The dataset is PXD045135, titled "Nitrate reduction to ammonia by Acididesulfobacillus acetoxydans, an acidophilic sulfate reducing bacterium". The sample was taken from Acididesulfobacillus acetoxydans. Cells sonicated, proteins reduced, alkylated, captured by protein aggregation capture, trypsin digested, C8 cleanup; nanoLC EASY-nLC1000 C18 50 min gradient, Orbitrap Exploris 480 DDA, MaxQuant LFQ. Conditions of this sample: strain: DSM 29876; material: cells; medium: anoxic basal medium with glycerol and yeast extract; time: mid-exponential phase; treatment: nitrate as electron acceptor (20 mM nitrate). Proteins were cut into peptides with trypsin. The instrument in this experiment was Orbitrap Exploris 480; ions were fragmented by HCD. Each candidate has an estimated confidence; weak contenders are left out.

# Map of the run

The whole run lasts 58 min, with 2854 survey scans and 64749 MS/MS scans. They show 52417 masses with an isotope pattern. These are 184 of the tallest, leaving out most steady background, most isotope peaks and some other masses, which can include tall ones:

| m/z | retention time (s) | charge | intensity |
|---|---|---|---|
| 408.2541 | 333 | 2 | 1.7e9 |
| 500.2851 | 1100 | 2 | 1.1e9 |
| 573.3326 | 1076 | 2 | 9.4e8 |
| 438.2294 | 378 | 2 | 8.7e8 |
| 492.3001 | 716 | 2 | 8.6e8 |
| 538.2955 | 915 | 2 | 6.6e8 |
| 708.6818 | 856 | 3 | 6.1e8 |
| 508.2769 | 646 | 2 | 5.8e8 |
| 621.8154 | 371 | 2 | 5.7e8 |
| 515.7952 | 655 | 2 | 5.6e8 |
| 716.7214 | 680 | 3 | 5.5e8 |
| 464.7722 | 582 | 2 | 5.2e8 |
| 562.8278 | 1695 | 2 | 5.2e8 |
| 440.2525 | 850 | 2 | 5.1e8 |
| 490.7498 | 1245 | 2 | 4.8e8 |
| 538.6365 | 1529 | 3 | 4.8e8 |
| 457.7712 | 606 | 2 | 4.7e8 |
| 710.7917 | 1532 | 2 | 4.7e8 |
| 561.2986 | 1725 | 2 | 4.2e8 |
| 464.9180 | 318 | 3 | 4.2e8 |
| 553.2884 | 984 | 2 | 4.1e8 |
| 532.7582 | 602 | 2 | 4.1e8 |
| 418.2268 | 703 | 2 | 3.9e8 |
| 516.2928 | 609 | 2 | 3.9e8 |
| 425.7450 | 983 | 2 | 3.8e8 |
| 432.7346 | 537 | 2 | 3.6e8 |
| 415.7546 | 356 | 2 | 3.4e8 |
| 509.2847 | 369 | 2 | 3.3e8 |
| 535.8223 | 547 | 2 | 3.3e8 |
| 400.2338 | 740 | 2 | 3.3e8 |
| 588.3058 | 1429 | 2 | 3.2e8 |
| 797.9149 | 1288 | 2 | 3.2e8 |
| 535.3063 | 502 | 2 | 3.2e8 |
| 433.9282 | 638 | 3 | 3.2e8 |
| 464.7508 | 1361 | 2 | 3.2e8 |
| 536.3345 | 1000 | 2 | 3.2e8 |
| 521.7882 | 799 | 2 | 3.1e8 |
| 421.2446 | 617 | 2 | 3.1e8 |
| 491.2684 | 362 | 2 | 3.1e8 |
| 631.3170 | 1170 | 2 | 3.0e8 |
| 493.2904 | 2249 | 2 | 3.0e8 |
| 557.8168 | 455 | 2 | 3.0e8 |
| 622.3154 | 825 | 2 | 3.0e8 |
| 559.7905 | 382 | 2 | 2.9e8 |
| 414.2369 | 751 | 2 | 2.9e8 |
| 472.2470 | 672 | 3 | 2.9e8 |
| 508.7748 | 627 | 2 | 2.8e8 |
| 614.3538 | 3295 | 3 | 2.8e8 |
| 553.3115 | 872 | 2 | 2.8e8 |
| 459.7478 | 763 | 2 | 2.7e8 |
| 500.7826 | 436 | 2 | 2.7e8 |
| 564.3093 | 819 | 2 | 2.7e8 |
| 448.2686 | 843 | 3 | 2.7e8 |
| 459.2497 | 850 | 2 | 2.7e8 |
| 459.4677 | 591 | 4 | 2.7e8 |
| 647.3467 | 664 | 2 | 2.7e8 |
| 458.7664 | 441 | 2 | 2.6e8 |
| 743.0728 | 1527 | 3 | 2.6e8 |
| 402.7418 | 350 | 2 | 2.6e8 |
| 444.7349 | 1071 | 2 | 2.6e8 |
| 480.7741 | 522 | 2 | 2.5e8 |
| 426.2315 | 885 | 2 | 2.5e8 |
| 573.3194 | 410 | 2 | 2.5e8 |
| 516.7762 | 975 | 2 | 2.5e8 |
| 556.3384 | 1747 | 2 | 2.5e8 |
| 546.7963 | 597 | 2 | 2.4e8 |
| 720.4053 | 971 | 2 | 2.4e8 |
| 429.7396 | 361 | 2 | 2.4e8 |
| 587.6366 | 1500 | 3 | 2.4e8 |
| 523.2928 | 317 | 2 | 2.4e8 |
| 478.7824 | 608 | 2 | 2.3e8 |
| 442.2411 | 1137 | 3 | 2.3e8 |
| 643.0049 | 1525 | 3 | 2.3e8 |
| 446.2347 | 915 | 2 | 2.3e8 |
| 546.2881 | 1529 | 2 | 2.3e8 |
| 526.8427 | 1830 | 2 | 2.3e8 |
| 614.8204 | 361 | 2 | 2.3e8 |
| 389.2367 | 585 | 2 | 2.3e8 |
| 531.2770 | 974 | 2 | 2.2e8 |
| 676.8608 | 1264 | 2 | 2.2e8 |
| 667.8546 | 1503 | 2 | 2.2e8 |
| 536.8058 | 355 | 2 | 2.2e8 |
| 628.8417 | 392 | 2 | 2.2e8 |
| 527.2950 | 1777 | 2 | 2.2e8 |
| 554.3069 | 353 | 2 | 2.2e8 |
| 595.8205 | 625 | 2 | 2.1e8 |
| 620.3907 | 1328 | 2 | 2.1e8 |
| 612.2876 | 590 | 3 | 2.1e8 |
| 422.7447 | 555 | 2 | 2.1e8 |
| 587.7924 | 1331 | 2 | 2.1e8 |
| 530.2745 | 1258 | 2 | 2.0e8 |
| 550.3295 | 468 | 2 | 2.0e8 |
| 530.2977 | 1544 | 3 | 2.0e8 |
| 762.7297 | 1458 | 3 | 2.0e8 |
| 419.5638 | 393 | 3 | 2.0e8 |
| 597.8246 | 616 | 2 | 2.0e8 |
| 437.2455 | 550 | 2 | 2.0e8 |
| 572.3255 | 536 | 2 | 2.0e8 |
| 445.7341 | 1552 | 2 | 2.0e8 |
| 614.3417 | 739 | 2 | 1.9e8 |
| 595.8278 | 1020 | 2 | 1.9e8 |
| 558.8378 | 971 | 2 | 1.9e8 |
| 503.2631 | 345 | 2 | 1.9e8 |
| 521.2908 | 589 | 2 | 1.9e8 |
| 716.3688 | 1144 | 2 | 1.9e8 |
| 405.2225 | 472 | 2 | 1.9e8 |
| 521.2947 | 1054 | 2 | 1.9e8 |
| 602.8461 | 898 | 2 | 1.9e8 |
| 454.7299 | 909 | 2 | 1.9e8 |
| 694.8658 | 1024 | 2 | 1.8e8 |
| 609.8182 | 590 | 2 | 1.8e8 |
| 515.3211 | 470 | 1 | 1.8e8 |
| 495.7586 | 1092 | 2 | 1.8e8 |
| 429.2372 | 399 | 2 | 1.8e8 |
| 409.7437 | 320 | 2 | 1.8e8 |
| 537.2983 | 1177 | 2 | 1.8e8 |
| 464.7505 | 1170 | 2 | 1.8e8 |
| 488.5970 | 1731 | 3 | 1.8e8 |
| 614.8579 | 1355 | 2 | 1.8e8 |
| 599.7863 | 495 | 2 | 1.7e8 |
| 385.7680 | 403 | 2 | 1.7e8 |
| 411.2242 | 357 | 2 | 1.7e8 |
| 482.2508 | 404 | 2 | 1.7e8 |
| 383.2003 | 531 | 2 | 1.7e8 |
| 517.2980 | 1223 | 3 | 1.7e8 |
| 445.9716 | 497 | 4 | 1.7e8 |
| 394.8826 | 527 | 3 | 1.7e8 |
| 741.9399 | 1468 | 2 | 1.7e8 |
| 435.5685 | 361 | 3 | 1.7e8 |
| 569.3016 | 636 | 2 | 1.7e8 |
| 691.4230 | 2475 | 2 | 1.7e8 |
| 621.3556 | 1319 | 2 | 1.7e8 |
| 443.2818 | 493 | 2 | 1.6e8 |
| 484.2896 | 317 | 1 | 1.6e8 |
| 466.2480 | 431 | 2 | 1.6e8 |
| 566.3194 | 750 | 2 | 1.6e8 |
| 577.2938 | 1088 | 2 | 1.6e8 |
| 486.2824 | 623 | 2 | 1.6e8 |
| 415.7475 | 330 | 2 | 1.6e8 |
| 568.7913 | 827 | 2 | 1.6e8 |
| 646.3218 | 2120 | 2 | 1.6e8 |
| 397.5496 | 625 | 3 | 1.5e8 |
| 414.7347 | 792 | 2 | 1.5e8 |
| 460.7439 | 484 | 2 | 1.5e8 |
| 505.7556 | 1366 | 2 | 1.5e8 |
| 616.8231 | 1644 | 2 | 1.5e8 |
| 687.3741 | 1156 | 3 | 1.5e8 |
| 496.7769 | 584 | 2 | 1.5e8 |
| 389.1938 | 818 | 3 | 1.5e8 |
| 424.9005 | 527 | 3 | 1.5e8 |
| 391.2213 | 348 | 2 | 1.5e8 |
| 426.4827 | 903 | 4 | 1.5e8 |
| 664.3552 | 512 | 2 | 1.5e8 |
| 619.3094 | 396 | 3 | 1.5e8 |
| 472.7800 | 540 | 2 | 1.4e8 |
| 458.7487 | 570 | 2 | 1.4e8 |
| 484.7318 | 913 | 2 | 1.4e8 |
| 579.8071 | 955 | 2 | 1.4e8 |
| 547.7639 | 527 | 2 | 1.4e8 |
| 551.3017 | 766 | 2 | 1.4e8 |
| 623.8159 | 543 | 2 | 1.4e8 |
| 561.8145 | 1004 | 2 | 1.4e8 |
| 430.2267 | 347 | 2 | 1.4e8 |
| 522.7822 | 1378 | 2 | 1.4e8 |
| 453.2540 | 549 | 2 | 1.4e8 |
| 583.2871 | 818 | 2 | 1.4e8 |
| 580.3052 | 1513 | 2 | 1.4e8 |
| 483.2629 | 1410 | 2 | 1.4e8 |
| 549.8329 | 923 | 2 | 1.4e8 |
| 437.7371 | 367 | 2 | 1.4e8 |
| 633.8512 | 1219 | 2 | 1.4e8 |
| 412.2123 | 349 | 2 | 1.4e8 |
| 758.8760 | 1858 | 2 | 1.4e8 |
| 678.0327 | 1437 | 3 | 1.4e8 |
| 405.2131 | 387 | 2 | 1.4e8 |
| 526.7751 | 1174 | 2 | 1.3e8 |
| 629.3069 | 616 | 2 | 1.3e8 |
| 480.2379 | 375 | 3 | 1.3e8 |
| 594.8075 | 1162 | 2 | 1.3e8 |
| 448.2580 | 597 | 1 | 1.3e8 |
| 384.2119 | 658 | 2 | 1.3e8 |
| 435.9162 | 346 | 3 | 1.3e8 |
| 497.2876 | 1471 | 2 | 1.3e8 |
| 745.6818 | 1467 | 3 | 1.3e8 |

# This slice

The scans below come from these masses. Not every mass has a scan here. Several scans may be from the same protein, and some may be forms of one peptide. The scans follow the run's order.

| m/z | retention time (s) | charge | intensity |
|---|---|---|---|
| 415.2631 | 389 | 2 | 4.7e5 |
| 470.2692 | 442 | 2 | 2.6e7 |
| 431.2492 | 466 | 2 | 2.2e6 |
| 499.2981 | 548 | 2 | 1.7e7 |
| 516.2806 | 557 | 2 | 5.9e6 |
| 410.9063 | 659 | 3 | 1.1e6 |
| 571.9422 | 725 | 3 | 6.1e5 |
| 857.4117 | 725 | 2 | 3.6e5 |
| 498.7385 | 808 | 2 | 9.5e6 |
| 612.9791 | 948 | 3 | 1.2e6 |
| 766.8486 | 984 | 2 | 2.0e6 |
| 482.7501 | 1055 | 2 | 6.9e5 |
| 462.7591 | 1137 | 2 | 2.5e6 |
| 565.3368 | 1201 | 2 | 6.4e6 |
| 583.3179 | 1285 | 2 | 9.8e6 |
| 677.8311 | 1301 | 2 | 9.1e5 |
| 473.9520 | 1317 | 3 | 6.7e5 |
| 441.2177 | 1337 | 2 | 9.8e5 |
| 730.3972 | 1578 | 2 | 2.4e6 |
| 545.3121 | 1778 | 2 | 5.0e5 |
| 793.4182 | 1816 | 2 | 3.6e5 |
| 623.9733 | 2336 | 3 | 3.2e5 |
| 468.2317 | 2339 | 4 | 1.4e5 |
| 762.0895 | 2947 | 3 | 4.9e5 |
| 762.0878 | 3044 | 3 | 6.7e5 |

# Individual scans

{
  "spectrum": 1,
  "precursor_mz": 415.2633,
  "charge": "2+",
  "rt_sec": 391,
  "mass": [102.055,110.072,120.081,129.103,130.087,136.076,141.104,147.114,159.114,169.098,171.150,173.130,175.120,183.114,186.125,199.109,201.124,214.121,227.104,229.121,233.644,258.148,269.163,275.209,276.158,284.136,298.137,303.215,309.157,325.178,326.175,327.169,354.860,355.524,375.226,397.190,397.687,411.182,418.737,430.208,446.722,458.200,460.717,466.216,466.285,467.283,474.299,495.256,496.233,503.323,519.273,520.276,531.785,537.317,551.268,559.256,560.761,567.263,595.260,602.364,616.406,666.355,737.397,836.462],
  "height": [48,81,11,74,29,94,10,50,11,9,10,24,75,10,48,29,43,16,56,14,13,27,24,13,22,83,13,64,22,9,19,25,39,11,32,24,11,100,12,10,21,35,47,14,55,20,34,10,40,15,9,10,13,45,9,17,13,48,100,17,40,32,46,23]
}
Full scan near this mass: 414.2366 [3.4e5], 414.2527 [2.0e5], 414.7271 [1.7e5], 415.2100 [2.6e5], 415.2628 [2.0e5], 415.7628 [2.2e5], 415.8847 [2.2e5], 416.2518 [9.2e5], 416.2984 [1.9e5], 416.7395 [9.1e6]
Peptide matches: unassigned

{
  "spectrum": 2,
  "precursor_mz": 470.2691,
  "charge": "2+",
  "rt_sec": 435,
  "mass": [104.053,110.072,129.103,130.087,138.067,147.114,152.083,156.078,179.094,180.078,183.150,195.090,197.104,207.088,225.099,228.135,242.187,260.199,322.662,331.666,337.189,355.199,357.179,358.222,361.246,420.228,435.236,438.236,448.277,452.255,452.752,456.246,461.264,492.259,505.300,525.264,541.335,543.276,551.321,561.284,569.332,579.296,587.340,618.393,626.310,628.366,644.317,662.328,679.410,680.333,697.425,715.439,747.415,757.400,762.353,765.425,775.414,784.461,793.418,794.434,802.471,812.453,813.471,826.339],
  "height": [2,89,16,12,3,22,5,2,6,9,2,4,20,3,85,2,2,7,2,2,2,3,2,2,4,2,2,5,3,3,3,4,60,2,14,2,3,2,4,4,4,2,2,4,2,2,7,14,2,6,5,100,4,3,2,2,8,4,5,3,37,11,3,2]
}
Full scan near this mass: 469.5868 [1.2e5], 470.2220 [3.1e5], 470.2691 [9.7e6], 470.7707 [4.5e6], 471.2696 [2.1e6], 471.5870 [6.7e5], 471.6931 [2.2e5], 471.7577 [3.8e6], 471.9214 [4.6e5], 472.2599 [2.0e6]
Peptide matches:
1. HSPIGSTLK (confidence 99%)
Source protein: PAPS reductase/FAD synthetase protein (DEACI_0021, A0A8S0Y4L5)
Ion assignments: 147.114: y1; 260.199: y2; 361.246: y3; 448.277: y4; 505.300: y5; 715.439: y7; 358.222: y7 2+; 802.471: y8; 225.099: b2; 435.236: b4; 492.259: b5; 579.296: b6; 680.333: b7; 793.418: b8; 129.103: y1-H2O; 130.087: y1-NH3; 242.187: y2-H2O; 697.425: y7-H2O; 784.461: y8-H2O; 207.088: b2-H2O; 561.284: b6-H2O; 662.328: b7-H2O; 331.666: b7-H2O 2+; 775.414: b8-H2O; 197.104: a2; 765.425: a8; 461.264: precursor-H2O 2+; 355.199: int SPIG; 456.246: int PIGST; 569.332: int PIGSTL; 110.072: H immonium

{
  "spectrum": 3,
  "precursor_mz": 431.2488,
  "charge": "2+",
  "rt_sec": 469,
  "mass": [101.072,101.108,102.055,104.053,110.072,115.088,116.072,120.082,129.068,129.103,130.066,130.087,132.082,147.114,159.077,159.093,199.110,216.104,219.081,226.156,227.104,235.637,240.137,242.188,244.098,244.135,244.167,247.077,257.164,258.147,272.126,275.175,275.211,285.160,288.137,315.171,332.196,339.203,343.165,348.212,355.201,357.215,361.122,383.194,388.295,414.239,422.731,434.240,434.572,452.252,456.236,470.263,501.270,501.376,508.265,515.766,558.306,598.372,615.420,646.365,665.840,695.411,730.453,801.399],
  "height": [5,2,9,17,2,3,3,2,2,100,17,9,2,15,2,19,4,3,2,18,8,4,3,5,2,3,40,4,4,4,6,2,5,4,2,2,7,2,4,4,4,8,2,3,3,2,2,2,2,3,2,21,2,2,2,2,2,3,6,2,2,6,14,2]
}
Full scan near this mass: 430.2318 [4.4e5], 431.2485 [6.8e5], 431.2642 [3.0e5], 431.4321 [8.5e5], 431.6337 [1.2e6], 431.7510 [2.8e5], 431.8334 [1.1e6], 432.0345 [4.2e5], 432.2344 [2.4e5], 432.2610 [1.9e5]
Peptide matches:
1. MDNLIKK (confidence 99%)
Source protein: Predicted pyrophosphatase (DEACI_2815, A0A8S0XCG6)
Ion assignments: 147.114: y1; 275.211: y2; 388.295: y3; 501.376: y4; 615.420: y5; 730.453: y6; 247.077: b2; 361.122: b3; 129.103: y1-H2O; 130.087: y1-NH3; 357.215: y6-NH3 2+; 219.081: a2; 422.731: precursor-NH3 2+; 101.108: K immonium; 104.053: M immonium

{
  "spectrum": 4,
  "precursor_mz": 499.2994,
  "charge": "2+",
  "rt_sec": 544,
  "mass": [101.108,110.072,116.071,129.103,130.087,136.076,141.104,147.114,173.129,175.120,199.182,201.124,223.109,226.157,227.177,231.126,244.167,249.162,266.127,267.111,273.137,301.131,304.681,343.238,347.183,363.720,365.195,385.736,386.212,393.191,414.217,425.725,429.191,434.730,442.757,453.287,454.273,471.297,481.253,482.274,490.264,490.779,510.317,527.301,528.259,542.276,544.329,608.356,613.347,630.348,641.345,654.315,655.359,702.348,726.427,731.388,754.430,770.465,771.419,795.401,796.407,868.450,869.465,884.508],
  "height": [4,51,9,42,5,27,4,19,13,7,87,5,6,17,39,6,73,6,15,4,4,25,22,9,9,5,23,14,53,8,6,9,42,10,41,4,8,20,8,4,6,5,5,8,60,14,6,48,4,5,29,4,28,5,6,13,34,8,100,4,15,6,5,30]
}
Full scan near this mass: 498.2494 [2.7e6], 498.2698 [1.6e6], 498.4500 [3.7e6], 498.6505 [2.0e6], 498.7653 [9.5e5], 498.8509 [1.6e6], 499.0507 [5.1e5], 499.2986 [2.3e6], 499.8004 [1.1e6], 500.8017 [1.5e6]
Peptide matches:
1. ILYHQVPK (confidence 99%)
Source protein: Dissimilatory sulfite reductase (Desulfoviridin), alpha/beta subunit (DEACI_2560, A0A8S0W8K8)
Ion assignments: 147.114: y1; 244.167: y2; 343.238: y3; 471.297: y4; 608.356: y5; 304.681: y5 2+; 771.419: y6; 386.212: y6 2+; 884.508: y7; 442.757: y7 2+; 227.177: b2; 527.301: b4; 655.359: b5; 754.430: b6; 129.103: y1-H2O; 130.087: y1-NH3; 226.157: y2-H2O; 453.287: y4-H2O; 454.273: y4-NH3; 199.182: a2; 266.127: int HQ; 273.137: int YH-CO; 301.131: int YH; 365.195: int HQV; 414.217: int LYH; 429.191: int YHQ; 528.259: int YHQV; 542.276: int LYHQ; 101.108: K immonium; 110.072: H immonium; 136.076: Y immonium

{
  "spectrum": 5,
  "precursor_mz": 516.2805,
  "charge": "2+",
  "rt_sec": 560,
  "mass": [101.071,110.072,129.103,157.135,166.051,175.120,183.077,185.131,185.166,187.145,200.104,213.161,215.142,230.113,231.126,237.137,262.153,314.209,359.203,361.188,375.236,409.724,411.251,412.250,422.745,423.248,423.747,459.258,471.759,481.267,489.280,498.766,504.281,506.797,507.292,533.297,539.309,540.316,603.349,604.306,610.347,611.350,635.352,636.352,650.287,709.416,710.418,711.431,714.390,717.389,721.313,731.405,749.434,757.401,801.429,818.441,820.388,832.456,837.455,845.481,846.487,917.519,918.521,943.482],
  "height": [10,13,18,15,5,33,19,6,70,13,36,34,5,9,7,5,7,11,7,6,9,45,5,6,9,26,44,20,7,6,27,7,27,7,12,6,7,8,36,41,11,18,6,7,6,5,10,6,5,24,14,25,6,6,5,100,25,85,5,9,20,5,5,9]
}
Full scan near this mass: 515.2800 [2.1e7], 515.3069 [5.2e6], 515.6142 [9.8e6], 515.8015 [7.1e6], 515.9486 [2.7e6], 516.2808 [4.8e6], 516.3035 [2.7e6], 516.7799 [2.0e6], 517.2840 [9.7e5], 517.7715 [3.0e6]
Peptide matches:
1. AQTQVELSR (confidence 99%)
Source protein: Phosphate propanoyltransferase (DEACI_1946, A0A8S0WGY3)
Ion assignments: 175.120: y1; 262.153: y2; 375.236: y3; 504.281: y4; 603.349: y5; 731.405: y6; 832.456: y7; 200.104: b2; 943.482: y8-NH3; 471.759: y8-H2O 2+; 183.077: b2-NH3; 101.071: Q immonium
Looks chimeric with: LVTLDKADR [z=2] - 213.161: b2; 314.209: b3; 489.280: y4; 604.306: y5; 717.389: y6; 818.441: y7

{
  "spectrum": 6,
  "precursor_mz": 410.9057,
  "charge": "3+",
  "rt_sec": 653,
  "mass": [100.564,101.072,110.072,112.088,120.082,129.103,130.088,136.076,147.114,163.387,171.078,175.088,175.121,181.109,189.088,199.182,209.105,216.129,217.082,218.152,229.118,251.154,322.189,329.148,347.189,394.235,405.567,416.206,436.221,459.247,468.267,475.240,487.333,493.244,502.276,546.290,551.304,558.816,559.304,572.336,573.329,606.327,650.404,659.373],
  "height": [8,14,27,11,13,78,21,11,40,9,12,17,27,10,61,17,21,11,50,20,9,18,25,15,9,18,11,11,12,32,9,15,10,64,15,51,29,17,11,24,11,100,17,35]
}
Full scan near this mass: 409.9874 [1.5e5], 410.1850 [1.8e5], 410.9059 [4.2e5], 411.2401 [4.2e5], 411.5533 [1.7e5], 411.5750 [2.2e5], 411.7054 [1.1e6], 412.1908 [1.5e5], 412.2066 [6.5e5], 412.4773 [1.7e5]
Peptide matches:
1. AHIHLLAQEAK (confidence 99%)
Source protein: Phosphate propanoyltransferase (DEACI_1946, A0A8S0WGY3)
Ion assignments: 147.114: y1; 218.152: y2; 347.189: y3; 546.290: y5; 659.373: y6; 209.105: b2; 322.189: b3; 459.247: b4; 572.336: b5; 129.103: y1-H2O; 130.088: y1-NH3; 181.109: a2; 329.148: int AQE; 101.072: Q immonium; 110.072: H immonium

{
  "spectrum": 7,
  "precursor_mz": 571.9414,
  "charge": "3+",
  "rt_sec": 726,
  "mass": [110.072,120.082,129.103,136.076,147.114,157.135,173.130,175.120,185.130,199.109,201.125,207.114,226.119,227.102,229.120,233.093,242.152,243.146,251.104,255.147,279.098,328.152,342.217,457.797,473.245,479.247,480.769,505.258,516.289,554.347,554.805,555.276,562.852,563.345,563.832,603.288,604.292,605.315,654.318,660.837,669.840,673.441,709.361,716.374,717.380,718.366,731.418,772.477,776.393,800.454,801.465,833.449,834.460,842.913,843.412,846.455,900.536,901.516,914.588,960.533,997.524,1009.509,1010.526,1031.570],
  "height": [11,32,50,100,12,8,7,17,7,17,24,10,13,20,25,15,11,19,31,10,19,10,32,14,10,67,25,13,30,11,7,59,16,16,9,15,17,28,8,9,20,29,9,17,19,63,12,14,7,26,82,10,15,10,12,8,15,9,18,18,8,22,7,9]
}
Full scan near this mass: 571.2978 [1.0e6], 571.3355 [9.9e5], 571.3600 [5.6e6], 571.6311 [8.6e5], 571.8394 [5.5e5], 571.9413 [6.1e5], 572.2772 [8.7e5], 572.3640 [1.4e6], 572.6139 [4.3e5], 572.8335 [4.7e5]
Peptide matches:
1. YDPETVYDEGKNRK (confidence 99%)
Source protein: Triosephosphate isomerase (DEACI_1408, A0A8S0Y2G0)
Ion assignments: 147.114: y1; 731.418: y6; 846.455: y7; 1009.509: y8; 505.258: y8 2+; 605.315: y10 2+; 669.840: y11 2+; 718.366: y12 2+; 479.247: y12 3+; 279.098: b2; 129.103: y1-H2O; 660.837: y11-H2O 2+; 709.361: y12-H2O 2+; 251.104: a2; 328.152: int PET; 136.076: Y immonium

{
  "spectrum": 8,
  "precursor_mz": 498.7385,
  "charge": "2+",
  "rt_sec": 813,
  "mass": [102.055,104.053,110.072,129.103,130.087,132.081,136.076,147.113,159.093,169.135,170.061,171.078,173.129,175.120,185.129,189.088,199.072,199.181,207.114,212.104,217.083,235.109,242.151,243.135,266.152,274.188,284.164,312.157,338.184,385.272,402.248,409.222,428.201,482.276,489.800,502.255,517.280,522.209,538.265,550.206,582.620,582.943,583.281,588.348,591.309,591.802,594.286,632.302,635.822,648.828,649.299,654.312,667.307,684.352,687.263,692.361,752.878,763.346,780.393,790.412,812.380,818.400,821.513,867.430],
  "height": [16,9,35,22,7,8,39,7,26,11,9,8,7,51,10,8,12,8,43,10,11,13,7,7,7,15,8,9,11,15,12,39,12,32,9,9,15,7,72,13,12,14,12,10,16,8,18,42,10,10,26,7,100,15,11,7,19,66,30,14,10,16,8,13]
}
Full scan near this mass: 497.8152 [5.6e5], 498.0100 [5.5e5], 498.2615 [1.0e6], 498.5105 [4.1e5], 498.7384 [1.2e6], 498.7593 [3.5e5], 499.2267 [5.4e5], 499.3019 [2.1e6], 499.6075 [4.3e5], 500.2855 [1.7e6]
Peptide matches:
1. ESIEEAYR (confidence 99%)
Source protein: Pyridoxal phosphate homeostasis protein (DEACI_0174, A0A8S0VYB7)
Ion assignments: 175.120: y1; 338.184: y2; 409.222: y3; 538.265: y4; 667.307: y5; 780.393: y6; 867.430: y7; 217.083: b2; 649.299: y5-H2O; 199.072: b2-H2O; 312.157: b3-H2O; 102.055: a1; 189.088: a2; 136.076: Y immonium

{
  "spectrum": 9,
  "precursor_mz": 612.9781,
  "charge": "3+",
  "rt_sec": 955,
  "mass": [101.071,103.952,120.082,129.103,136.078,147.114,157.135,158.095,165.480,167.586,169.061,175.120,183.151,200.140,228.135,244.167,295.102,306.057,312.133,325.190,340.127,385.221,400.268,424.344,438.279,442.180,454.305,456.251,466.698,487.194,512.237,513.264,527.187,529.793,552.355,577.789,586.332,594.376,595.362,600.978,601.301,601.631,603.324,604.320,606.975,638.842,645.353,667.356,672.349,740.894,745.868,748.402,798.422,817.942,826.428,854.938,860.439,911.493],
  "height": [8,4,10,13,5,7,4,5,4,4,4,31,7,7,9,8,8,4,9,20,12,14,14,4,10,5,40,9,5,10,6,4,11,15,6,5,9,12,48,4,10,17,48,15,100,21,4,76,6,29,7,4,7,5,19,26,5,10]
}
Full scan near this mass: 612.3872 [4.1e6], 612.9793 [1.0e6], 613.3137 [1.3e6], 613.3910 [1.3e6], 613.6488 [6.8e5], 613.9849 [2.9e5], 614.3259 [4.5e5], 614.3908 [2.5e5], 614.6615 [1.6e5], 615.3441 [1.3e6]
Peptide matches:
1. QGGNFGAFTTNRPATAAR (confidence 99%)
Source protein: Triosephosphate isomerase (DEACI_1408, A0A8S0Y2G0)
Ion assignments: 175.120: y1; 586.332: y6; 529.793: y10 2+; 603.324: y11 2+; 638.842: y12 2+; 667.356: y13 2+; 740.894: y14 2+; 826.428: y16 2+; 854.938: y17 2+; 169.061: b2-NH3; 340.127: b4-NH3; 487.194: b5-NH3; 101.071: a1; 158.095: a2; 606.975: precursor-H2O 3+; 120.082: F immonium

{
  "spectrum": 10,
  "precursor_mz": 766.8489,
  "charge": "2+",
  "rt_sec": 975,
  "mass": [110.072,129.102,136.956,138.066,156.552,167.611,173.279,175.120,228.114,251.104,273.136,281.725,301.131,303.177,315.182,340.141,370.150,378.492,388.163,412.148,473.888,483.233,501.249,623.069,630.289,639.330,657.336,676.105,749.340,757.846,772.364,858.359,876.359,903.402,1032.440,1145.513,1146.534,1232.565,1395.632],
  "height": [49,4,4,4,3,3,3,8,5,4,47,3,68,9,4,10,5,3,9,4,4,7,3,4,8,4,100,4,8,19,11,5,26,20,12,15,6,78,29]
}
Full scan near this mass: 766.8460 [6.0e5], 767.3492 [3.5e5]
Peptide matches:
1. HYSLEMDPAGEQR (confidence 99%)
Source protein: UBA-like (DEACI_1283, A0A8S0Y4Z3)
Ion assignments: 175.120: y1; 303.177: y2; 657.336: y6; 772.364: y7; 903.402: y8; 1032.440: y9; 1145.513: y10; 1232.565: y11; 1395.632: y12; 301.131: b2; 388.163: b3; 501.249: b4; 630.289: b5; 876.359: b7; 639.330: y6-H2O; 370.150: b3-H2O; 483.233: b4-H2O; 858.359: b7-H2O; 273.136: a2; 757.846: precursor-H2O 2+; 251.104: int YS; 110.072: H immonium

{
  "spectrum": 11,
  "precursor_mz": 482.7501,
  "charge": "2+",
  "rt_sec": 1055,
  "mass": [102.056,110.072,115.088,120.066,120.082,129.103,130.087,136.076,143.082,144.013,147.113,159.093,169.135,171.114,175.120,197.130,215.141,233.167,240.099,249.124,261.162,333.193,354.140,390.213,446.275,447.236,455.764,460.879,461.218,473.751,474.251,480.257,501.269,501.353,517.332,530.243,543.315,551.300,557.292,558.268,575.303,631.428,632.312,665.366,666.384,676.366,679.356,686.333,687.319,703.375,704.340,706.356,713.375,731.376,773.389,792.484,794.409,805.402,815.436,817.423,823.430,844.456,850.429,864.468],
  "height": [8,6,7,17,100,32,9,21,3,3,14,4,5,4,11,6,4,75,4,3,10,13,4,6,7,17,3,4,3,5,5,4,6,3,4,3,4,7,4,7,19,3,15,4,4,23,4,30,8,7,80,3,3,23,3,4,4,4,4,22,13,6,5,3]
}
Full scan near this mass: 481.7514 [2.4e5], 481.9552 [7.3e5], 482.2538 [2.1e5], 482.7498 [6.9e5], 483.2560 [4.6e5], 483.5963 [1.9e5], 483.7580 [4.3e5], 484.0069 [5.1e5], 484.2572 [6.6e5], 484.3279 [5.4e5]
Peptide matches:
1. FIEQGGWK (confidence 99%)
Source protein: PAPS reductase/FAD synthetase protein (DEACI_0021, A0A8S0Y4L5)
Ion assignments: 147.113: y1; 333.193: y2; 390.213: y3; 447.236: y4; 575.303: y5; 704.340: y6; 817.423: y7; 261.162: b2; 632.312: b6; 129.103: y1-H2O; 130.087: y1-NH3; 558.268: y5-NH3; 686.333: y6-H2O; 687.319: y6-NH3; 233.167: a2; 473.751: precursor-H2O 2+; 102.056: E immonium; 120.082: F immonium; 159.093: W immonium; 474.251: precursor-H2O 2+ M+1

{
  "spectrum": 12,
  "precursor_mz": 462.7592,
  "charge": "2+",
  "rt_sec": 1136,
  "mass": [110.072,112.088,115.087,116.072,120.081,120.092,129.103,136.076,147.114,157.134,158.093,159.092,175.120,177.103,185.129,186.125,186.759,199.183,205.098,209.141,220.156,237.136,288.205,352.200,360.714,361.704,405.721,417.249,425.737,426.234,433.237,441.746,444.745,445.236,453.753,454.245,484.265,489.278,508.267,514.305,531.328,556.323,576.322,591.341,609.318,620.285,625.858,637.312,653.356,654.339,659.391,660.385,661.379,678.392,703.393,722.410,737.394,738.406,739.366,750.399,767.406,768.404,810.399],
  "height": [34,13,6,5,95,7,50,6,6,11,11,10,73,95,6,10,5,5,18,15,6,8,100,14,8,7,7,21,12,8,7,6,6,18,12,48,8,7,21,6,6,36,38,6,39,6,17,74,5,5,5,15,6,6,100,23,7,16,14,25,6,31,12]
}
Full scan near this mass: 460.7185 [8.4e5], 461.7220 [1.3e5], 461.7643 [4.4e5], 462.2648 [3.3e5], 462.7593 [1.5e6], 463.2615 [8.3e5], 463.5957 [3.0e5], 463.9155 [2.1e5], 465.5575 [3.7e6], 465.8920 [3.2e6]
Peptide matches: unassigned

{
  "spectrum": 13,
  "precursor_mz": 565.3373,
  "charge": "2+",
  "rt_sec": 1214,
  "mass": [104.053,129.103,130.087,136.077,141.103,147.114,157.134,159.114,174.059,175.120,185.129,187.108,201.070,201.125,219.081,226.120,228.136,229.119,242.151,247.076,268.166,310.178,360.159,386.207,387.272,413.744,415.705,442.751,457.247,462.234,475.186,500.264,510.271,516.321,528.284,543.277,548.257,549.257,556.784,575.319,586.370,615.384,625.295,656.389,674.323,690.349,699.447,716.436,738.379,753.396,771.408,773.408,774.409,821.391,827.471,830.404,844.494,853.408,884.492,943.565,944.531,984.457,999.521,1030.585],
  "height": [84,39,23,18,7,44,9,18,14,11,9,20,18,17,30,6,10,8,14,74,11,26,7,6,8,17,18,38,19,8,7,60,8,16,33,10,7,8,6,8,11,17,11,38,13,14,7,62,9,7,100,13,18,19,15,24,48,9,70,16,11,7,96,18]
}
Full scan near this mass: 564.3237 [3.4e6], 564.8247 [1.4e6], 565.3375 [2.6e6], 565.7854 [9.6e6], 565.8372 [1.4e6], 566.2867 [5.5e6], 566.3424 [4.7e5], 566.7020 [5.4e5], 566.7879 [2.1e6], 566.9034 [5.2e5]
Peptide matches:
1. VSVQTVEVIR (confidence 99%)
Source protein: Carbon monoxide dehydrogenase accessory protein CooC (DEACI_1306, A0A8S0X5P8)
Ion assignments: 175.120: y1; 387.272: y3; 516.321: y4; 615.384: y5; 716.436: y6; 844.494: y7; 943.565: y8; 1030.585: y9; 187.108: b2; 827.471: y7-NH3; 413.744: y7-H2O 2+; 268.166: b3-H2O; 159.114: a2
Looks chimeric with: MDIDKAFYK [z=2] - 147.114: y1; 247.076: b2; 310.178: y2; 360.159: b3; 457.247: y3; 475.186: b4; 528.284: y4; 674.323: b6; 771.408: y6; 821.391: b7; 884.492: y7; 984.457: b8; 999.521: y8

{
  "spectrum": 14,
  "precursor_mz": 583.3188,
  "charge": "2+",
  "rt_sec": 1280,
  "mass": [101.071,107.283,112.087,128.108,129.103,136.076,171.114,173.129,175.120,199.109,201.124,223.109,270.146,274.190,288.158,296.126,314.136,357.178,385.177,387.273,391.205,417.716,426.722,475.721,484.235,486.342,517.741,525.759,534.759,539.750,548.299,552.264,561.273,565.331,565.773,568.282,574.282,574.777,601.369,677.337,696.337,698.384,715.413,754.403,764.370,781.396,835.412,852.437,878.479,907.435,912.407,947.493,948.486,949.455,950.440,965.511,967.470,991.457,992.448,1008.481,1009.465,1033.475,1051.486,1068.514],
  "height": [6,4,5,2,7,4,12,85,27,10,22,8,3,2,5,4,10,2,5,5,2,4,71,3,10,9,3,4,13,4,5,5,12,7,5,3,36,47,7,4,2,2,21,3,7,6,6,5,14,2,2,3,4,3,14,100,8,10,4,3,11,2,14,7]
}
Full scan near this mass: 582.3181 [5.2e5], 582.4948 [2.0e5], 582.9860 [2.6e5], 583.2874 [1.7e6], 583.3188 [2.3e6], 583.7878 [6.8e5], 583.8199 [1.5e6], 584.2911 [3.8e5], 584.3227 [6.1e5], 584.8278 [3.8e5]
Peptide matches:
1. TVSYNDVLVR (confidence 99%)
Source protein: Phosphate propanoyltransferase (DEACI_1946, A0A8S0WGY3)
Ion assignments: 175.120: y1; 274.190: y2; 387.273: y3; 486.342: y4; 601.369: y5; 715.413: y6; 878.479: y7; 965.511: y8; 201.124: b2; 288.158: b3; 698.384: y6-NH3; 947.493: y8-H2O; 948.486: y8-NH3; 270.146: b3-H2O; 173.129: a2; 112.087: R-NH3 immonium; 136.076: Y immonium

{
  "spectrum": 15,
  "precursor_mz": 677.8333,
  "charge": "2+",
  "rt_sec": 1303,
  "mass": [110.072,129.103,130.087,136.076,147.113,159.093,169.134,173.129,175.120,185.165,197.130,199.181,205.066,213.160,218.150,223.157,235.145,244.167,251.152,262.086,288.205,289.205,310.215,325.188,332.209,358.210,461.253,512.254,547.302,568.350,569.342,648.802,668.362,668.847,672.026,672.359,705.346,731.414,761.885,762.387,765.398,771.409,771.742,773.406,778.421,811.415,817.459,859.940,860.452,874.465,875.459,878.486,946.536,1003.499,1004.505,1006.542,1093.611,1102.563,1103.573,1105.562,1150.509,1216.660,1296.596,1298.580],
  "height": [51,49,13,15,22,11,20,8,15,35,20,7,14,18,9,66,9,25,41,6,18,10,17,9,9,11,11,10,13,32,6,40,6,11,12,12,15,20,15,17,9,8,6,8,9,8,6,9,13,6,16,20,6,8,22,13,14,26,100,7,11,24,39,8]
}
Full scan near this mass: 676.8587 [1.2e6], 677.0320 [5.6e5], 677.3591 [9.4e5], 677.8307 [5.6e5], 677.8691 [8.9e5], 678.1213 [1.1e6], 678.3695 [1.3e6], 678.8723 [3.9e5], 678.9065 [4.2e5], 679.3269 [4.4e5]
Peptide matches:
1. M[+15.9949]GGSGAFYPLNPK (confidence 99%)
Source protein: Carbon monoxide dehydrogenase accessory protein CooC (DEACI_1306, A0A8S0X5P8)
Ion assignments: 147.113: y1; 244.167: y2; 358.210: y3; 568.350: y5; 731.414: y6; 878.486: y7; 1006.542: y9; 205.066: b2; 262.086: b3; 129.103: y1-H2O; 130.087: y1-NH3; 136.076: Y immonium

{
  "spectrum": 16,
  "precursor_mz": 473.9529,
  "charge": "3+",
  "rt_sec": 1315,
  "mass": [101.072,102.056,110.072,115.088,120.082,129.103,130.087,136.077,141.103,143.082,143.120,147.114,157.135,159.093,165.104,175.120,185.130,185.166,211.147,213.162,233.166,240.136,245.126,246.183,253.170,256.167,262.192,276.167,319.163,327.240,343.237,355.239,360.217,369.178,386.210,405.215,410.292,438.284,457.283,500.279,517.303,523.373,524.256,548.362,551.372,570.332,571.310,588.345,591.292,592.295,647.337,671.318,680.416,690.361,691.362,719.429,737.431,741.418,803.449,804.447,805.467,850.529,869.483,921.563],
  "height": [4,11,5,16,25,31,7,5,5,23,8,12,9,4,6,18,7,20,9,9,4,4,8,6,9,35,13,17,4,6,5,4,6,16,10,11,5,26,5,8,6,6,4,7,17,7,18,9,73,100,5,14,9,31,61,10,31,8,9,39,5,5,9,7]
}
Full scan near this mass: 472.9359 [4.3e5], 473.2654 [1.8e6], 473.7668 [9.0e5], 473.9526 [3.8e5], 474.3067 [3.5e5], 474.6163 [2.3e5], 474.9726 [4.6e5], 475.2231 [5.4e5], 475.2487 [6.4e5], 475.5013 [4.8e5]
Peptide matches:
1. LRPALEGLAIE[-18.0106]QK (confidence 60%)
2. LRPALE[-18.0106]GLAIEQK (confidence 10%)
Source protein: Dissimilatory sulfite reductase (Desulfoviridin), alpha/beta subunit (DEACI_2560, A0A8S0W8K8), if the peptide is right
Ion assignments for the first candidate: 147.114: y1; 386.210: y3; 570.332: y5; 869.483: y8; 438.284: b4; 551.372: b5; 680.416: b6; 737.431: b7; 850.529: b8; 921.563: b9; 129.103: y1-H2O; 130.087: y1-NH3; 369.178: y3-NH3; 253.170: b2-NH3; 175.120: b3-H2O 2+; 719.429: b7-H2O; 360.217: b7-H2O 2+; 410.292: a4; 355.239: int GLAI; 101.072: Q immonium; 102.056: E immonium

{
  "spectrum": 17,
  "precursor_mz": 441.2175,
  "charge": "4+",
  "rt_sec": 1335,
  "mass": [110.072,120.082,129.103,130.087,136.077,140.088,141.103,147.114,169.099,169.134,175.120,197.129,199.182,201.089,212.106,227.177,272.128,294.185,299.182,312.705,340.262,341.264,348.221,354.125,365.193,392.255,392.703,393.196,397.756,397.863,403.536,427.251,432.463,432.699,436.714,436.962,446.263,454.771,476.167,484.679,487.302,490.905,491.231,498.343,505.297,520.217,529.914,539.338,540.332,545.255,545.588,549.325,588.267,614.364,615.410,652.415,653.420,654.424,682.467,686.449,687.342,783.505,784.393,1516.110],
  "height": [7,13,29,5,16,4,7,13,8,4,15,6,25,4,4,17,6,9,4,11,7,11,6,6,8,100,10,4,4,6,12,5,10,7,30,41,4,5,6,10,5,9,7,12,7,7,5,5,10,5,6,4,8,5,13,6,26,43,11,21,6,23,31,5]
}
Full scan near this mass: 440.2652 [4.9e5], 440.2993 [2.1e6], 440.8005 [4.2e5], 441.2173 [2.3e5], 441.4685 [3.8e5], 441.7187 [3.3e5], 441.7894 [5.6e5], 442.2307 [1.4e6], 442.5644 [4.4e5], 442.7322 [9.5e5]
Peptide matches: unidentified

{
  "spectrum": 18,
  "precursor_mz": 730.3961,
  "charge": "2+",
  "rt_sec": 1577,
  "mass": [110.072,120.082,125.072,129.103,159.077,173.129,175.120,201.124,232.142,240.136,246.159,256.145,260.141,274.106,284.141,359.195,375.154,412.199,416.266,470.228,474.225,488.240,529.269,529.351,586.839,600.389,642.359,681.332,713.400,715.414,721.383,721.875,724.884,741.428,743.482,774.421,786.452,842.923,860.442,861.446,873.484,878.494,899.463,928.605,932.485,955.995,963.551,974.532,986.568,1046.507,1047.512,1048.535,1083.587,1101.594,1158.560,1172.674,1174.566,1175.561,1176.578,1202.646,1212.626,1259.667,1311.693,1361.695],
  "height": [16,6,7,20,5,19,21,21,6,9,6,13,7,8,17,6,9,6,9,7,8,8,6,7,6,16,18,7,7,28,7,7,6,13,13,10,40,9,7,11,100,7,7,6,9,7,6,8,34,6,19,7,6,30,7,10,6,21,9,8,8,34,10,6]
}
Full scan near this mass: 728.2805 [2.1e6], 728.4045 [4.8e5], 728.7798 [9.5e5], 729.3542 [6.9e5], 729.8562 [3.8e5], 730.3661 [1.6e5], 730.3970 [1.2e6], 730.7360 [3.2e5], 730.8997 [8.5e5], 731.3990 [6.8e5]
Peptide matches:
1. VTGTDLSADALAVAR (confidence 99%)
Source protein: Release factor glutamine methyltransferase (prmC, A0A8S0Y1P0)
Ion assignments: 175.120: y1; 246.159: y2; 416.266: y4; 529.351: y5; 600.389: y6; 715.414: y7; 786.452: y8; 873.484: y9; 986.568: y10; 1101.594: y11; 1202.646: y12; 1259.667: y13; 201.124: b2; 359.195: b4; 474.225: b5; 1083.587: y11-H2O; 240.136: b3-H2O; 173.129: a2; 721.383: precursor-H2O 2+; 721.875: precursor-NH3 2+; 159.077: int TG; 274.106: int GTD; 375.154: int TGTD
Looks chimeric with: IRLNESGAIEEVHVLAGPER [z=3] - 642.359: y6; 713.400: b6; 741.428: y7; 878.494: y8; 1212.626: b11; 1311.693: b12

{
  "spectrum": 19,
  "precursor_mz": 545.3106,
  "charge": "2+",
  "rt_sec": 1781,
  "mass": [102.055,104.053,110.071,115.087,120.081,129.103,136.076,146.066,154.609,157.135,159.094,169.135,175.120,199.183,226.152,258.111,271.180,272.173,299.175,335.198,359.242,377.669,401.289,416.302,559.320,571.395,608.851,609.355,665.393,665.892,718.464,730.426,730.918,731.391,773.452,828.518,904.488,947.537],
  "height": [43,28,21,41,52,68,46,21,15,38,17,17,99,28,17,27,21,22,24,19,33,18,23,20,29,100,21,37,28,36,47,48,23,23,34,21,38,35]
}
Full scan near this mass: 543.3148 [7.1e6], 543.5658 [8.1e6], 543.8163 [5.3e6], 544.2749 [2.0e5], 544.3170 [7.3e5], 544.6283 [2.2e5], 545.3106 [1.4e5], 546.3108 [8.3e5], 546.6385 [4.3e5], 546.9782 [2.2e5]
Peptide matches:
1. AADNFGILLR (confidence 99%)
Source protein: Nucleotidyltransferase family protein (DEACI_1274, A0A8S0WWZ5)
Ion assignments: 175.120: y1; 401.289: y3; 571.395: y5; 718.464: y6; 947.537: y8; 258.111: b3; 271.180: y2-NH3; 115.087: a2; 120.081: F immonium

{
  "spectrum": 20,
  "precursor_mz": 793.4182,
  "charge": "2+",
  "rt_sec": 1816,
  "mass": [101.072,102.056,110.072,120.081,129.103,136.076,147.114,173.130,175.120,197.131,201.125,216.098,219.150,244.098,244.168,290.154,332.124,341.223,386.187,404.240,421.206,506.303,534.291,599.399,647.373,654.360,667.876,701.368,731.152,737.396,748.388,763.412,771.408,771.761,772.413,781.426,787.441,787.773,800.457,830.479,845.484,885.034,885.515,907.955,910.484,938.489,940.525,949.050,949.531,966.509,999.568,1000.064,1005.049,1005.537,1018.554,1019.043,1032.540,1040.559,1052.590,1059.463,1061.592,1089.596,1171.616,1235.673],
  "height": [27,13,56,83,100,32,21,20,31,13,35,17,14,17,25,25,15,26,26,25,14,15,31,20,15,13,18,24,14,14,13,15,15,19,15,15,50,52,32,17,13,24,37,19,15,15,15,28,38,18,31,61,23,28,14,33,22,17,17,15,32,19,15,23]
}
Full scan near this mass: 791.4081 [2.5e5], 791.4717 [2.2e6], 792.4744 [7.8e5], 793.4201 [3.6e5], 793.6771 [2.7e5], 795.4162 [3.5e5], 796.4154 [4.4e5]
Peptide matches: unidentified

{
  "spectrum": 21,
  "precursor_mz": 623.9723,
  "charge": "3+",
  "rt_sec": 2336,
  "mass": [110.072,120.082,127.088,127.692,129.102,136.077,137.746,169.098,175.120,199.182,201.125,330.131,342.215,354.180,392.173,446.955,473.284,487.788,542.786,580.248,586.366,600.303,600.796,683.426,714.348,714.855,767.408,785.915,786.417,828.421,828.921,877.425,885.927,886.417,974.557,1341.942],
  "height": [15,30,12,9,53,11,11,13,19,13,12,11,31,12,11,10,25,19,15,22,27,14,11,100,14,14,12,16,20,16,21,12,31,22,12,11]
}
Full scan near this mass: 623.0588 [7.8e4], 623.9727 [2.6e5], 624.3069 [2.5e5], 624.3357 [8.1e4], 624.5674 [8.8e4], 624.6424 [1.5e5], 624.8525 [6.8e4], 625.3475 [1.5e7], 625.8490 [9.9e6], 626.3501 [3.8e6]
Peptide matches:
1. VDDILDDYSIPLGQIR and a potassium ion in place of a proton (+37.956 Da), position not fixed by the fragments (confidence 90%)
Source protein: Carbon monoxide dehydrogenase accessory protein CooC (DEACI_1306, A0A8S0X5P8)
Ion assignments: 175.120: y1; 473.284: y4; 586.366: y5; 683.426: y6; 342.215: y6 2+; 600.303: y10 2+; 714.348: y12 2+; 828.421: y14 2+; 885.927: y15 2+; 330.131: b3; 201.125: int SI; 136.077: Y immonium; 714.855: y12 2+ M+1; 828.921: y14 2+ M+1

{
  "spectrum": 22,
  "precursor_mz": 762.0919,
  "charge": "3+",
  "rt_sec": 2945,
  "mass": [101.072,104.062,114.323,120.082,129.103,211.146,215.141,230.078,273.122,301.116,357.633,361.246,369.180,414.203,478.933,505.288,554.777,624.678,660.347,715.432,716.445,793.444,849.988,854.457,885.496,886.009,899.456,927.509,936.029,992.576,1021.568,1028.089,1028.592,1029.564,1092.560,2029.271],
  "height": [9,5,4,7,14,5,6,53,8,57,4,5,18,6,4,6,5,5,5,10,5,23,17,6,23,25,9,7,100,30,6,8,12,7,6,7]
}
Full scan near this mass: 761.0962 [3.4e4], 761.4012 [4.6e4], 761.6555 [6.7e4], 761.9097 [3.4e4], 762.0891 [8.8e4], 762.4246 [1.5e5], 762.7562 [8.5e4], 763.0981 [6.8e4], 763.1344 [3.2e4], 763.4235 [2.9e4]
Peptide matches:
1. DNAITALLETFRHSPIGSTLK (confidence 90%)
Source protein: PAPS reductase/FAD synthetase protein (DEACI_0021, A0A8S0Y4L5)
Ion assignments: 361.246: y3; 715.432: y7; 793.444: y14 2+; 849.988: y15 2+; 885.496: y16 2+; 936.029: y17 2+; 992.576: y18 2+; 1028.089: y19 2+; 230.078: b2; 301.116: b3; 414.203: b4; 129.103: y1-H2O; 927.509: y17-NH3 2+; 273.122: a3; 211.146: int PI; 215.141: int IT; 120.082: F immonium; 1028.592: y19 2+ M+1

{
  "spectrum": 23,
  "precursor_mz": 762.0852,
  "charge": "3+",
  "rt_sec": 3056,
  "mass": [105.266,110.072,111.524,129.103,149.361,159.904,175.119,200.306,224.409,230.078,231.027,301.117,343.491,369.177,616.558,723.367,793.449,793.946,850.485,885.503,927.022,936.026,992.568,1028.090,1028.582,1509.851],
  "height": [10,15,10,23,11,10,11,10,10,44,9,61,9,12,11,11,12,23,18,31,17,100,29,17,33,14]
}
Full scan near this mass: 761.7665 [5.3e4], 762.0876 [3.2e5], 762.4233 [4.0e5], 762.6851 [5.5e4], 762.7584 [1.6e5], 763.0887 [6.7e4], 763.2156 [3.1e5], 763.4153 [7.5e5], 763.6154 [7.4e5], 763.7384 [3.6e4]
Same precursor as scan 22, but 2 min later. Recurring here: scan 22's b2, b3, y14 2+, y16 2+, y17 2+, y18 2+ and y19 2+.
Peptide matches:
1. DNAITALLETFRHSPIGSTLK (confidence 90%)
Source protein: PAPS reductase/FAD synthetase protein (DEACI_0021, A0A8S0Y4L5)
Ion assignments: 793.449: y14 2+; 885.503: y16 2+; 936.026: y17 2+; 992.568: y18 2+; 1028.090: y19 2+; 230.078: b2; 301.117: b3; 129.103: y1-H2O; 927.022: y17-H2O 2+; 110.072: H immonium

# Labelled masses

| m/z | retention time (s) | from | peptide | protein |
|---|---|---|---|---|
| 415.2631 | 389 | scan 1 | unlabelled | - |
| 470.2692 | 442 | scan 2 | HSPIGSTLK | PAPS reductase/FAD synthetase protein (A0A8S0Y4L5) |
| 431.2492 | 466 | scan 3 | MDNLIKK | Predicted pyrophosphatase (A0A8S0XCG6) |
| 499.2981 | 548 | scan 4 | ILYHQVPK | Dissimilatory sulfite reductase (Desulfoviridin), alpha/beta subunit (A0A8S0W8K8) |
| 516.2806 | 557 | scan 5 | AQTQVELSR | Phosphate propanoyltransferase (A0A8S0WGY3) |
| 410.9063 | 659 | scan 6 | AHIHLLAQEAK | Phosphate propanoyltransferase (A0A8S0WGY3) |
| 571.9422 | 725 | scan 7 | YDPETVYDEGKNRK | Triosephosphate isomerase (A0A8S0Y2G0) |
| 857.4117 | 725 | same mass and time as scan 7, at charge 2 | YDPETVYDEGKNRK | Triosephosphate isomerase (A0A8S0Y2G0) |
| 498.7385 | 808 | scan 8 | ESIEEAYR | Pyridoxal phosphate homeostasis protein (A0A8S0VYB7) |
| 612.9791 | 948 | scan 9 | QGGNFGAFTTNRPATAAR | Triosephosphate isomerase (A0A8S0Y2G0) |
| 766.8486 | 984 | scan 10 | HYSLEMDPAGEQR | UBA-like (A0A8S0Y4Z3) |
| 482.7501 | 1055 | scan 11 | FIEQGGWK | PAPS reductase/FAD synthetase protein (A0A8S0Y4L5) |
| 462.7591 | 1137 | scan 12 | unlabelled | - |
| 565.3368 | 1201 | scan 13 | VSVQTVEVIR | Carbon monoxide dehydrogenase accessory protein CooC (A0A8S0X5P8) |
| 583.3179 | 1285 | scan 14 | TVSYNDVLVR | Phosphate propanoyltransferase (A0A8S0WGY3) |
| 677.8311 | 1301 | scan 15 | M[+15.9949]GGSGAFYPLNPK | Carbon monoxide dehydrogenase accessory protein CooC (A0A8S0X5P8) |
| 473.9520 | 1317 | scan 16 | LRPALEGLAIE[-18.0106]QK (uncertain) | Dissimilatory sulfite reductase (Desulfoviridin), alpha/beta subunit (A0A8S0W8K8), if the peptide is right |
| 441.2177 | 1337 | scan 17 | unlabelled | - |
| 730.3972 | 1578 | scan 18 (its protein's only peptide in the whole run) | VTGTDLSADALAVAR | prmC (rests on one peptide) |
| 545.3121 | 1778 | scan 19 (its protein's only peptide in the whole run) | AADNFGILLR | Nucleotidyltransferase family protein (A0A8S0WWZ5) (rests on one peptide) |
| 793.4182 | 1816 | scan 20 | unlabelled | - |
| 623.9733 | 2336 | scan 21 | VDDILDDYSIPLGQIR with a potassium ion in place of a proton (+37.956 Da); the site is not settled | Carbon monoxide dehydrogenase accessory protein CooC (A0A8S0X5P8) |
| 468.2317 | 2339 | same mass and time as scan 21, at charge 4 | VDDILDDYSIPLGQIR, carrying a potassium ion in place of a proton (+37.956 Da) at an undetermined site | Carbon monoxide dehydrogenase accessory protein CooC (A0A8S0X5P8) |
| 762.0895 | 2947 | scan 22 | DNAITALLETFRHSPIGSTLK | PAPS reductase/FAD synthetase protein (A0A8S0Y4L5) |
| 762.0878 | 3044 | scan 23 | DNAITALLETFRHSPIGSTLK | PAPS reductase/FAD synthetase protein (A0A8S0Y4L5) |

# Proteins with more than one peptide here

- Scans 2, 11, 22 and 23: 3 peptides of PAPS reductase/FAD synthetase protein (DEACI_0021, A0A8S0Y4L5). These scans cover residues 349-356 and 642-662 of its 777 residues.
- Scans 5, 6 and 14: 3 peptides of Phosphate propanoyltransferase (DEACI_1946, A0A8S0WGY3). These scans cover residues 86-94, 138-148 and 167-176 of its 411 residues.
- Scans 7 and 9: 2 peptides of Triosephosphate isomerase (DEACI_1408, A0A8S0Y2G0). These scans cover residues 91-108 and 133-146 of its 312 residues.
- Scans 13, 15 and 21: 3 peptides of Carbon monoxide dehydrogenase accessory protein CooC (DEACI_1306, A0A8S0X5P8). These scans cover residues 70-98 and 166-175 of its 253 residues.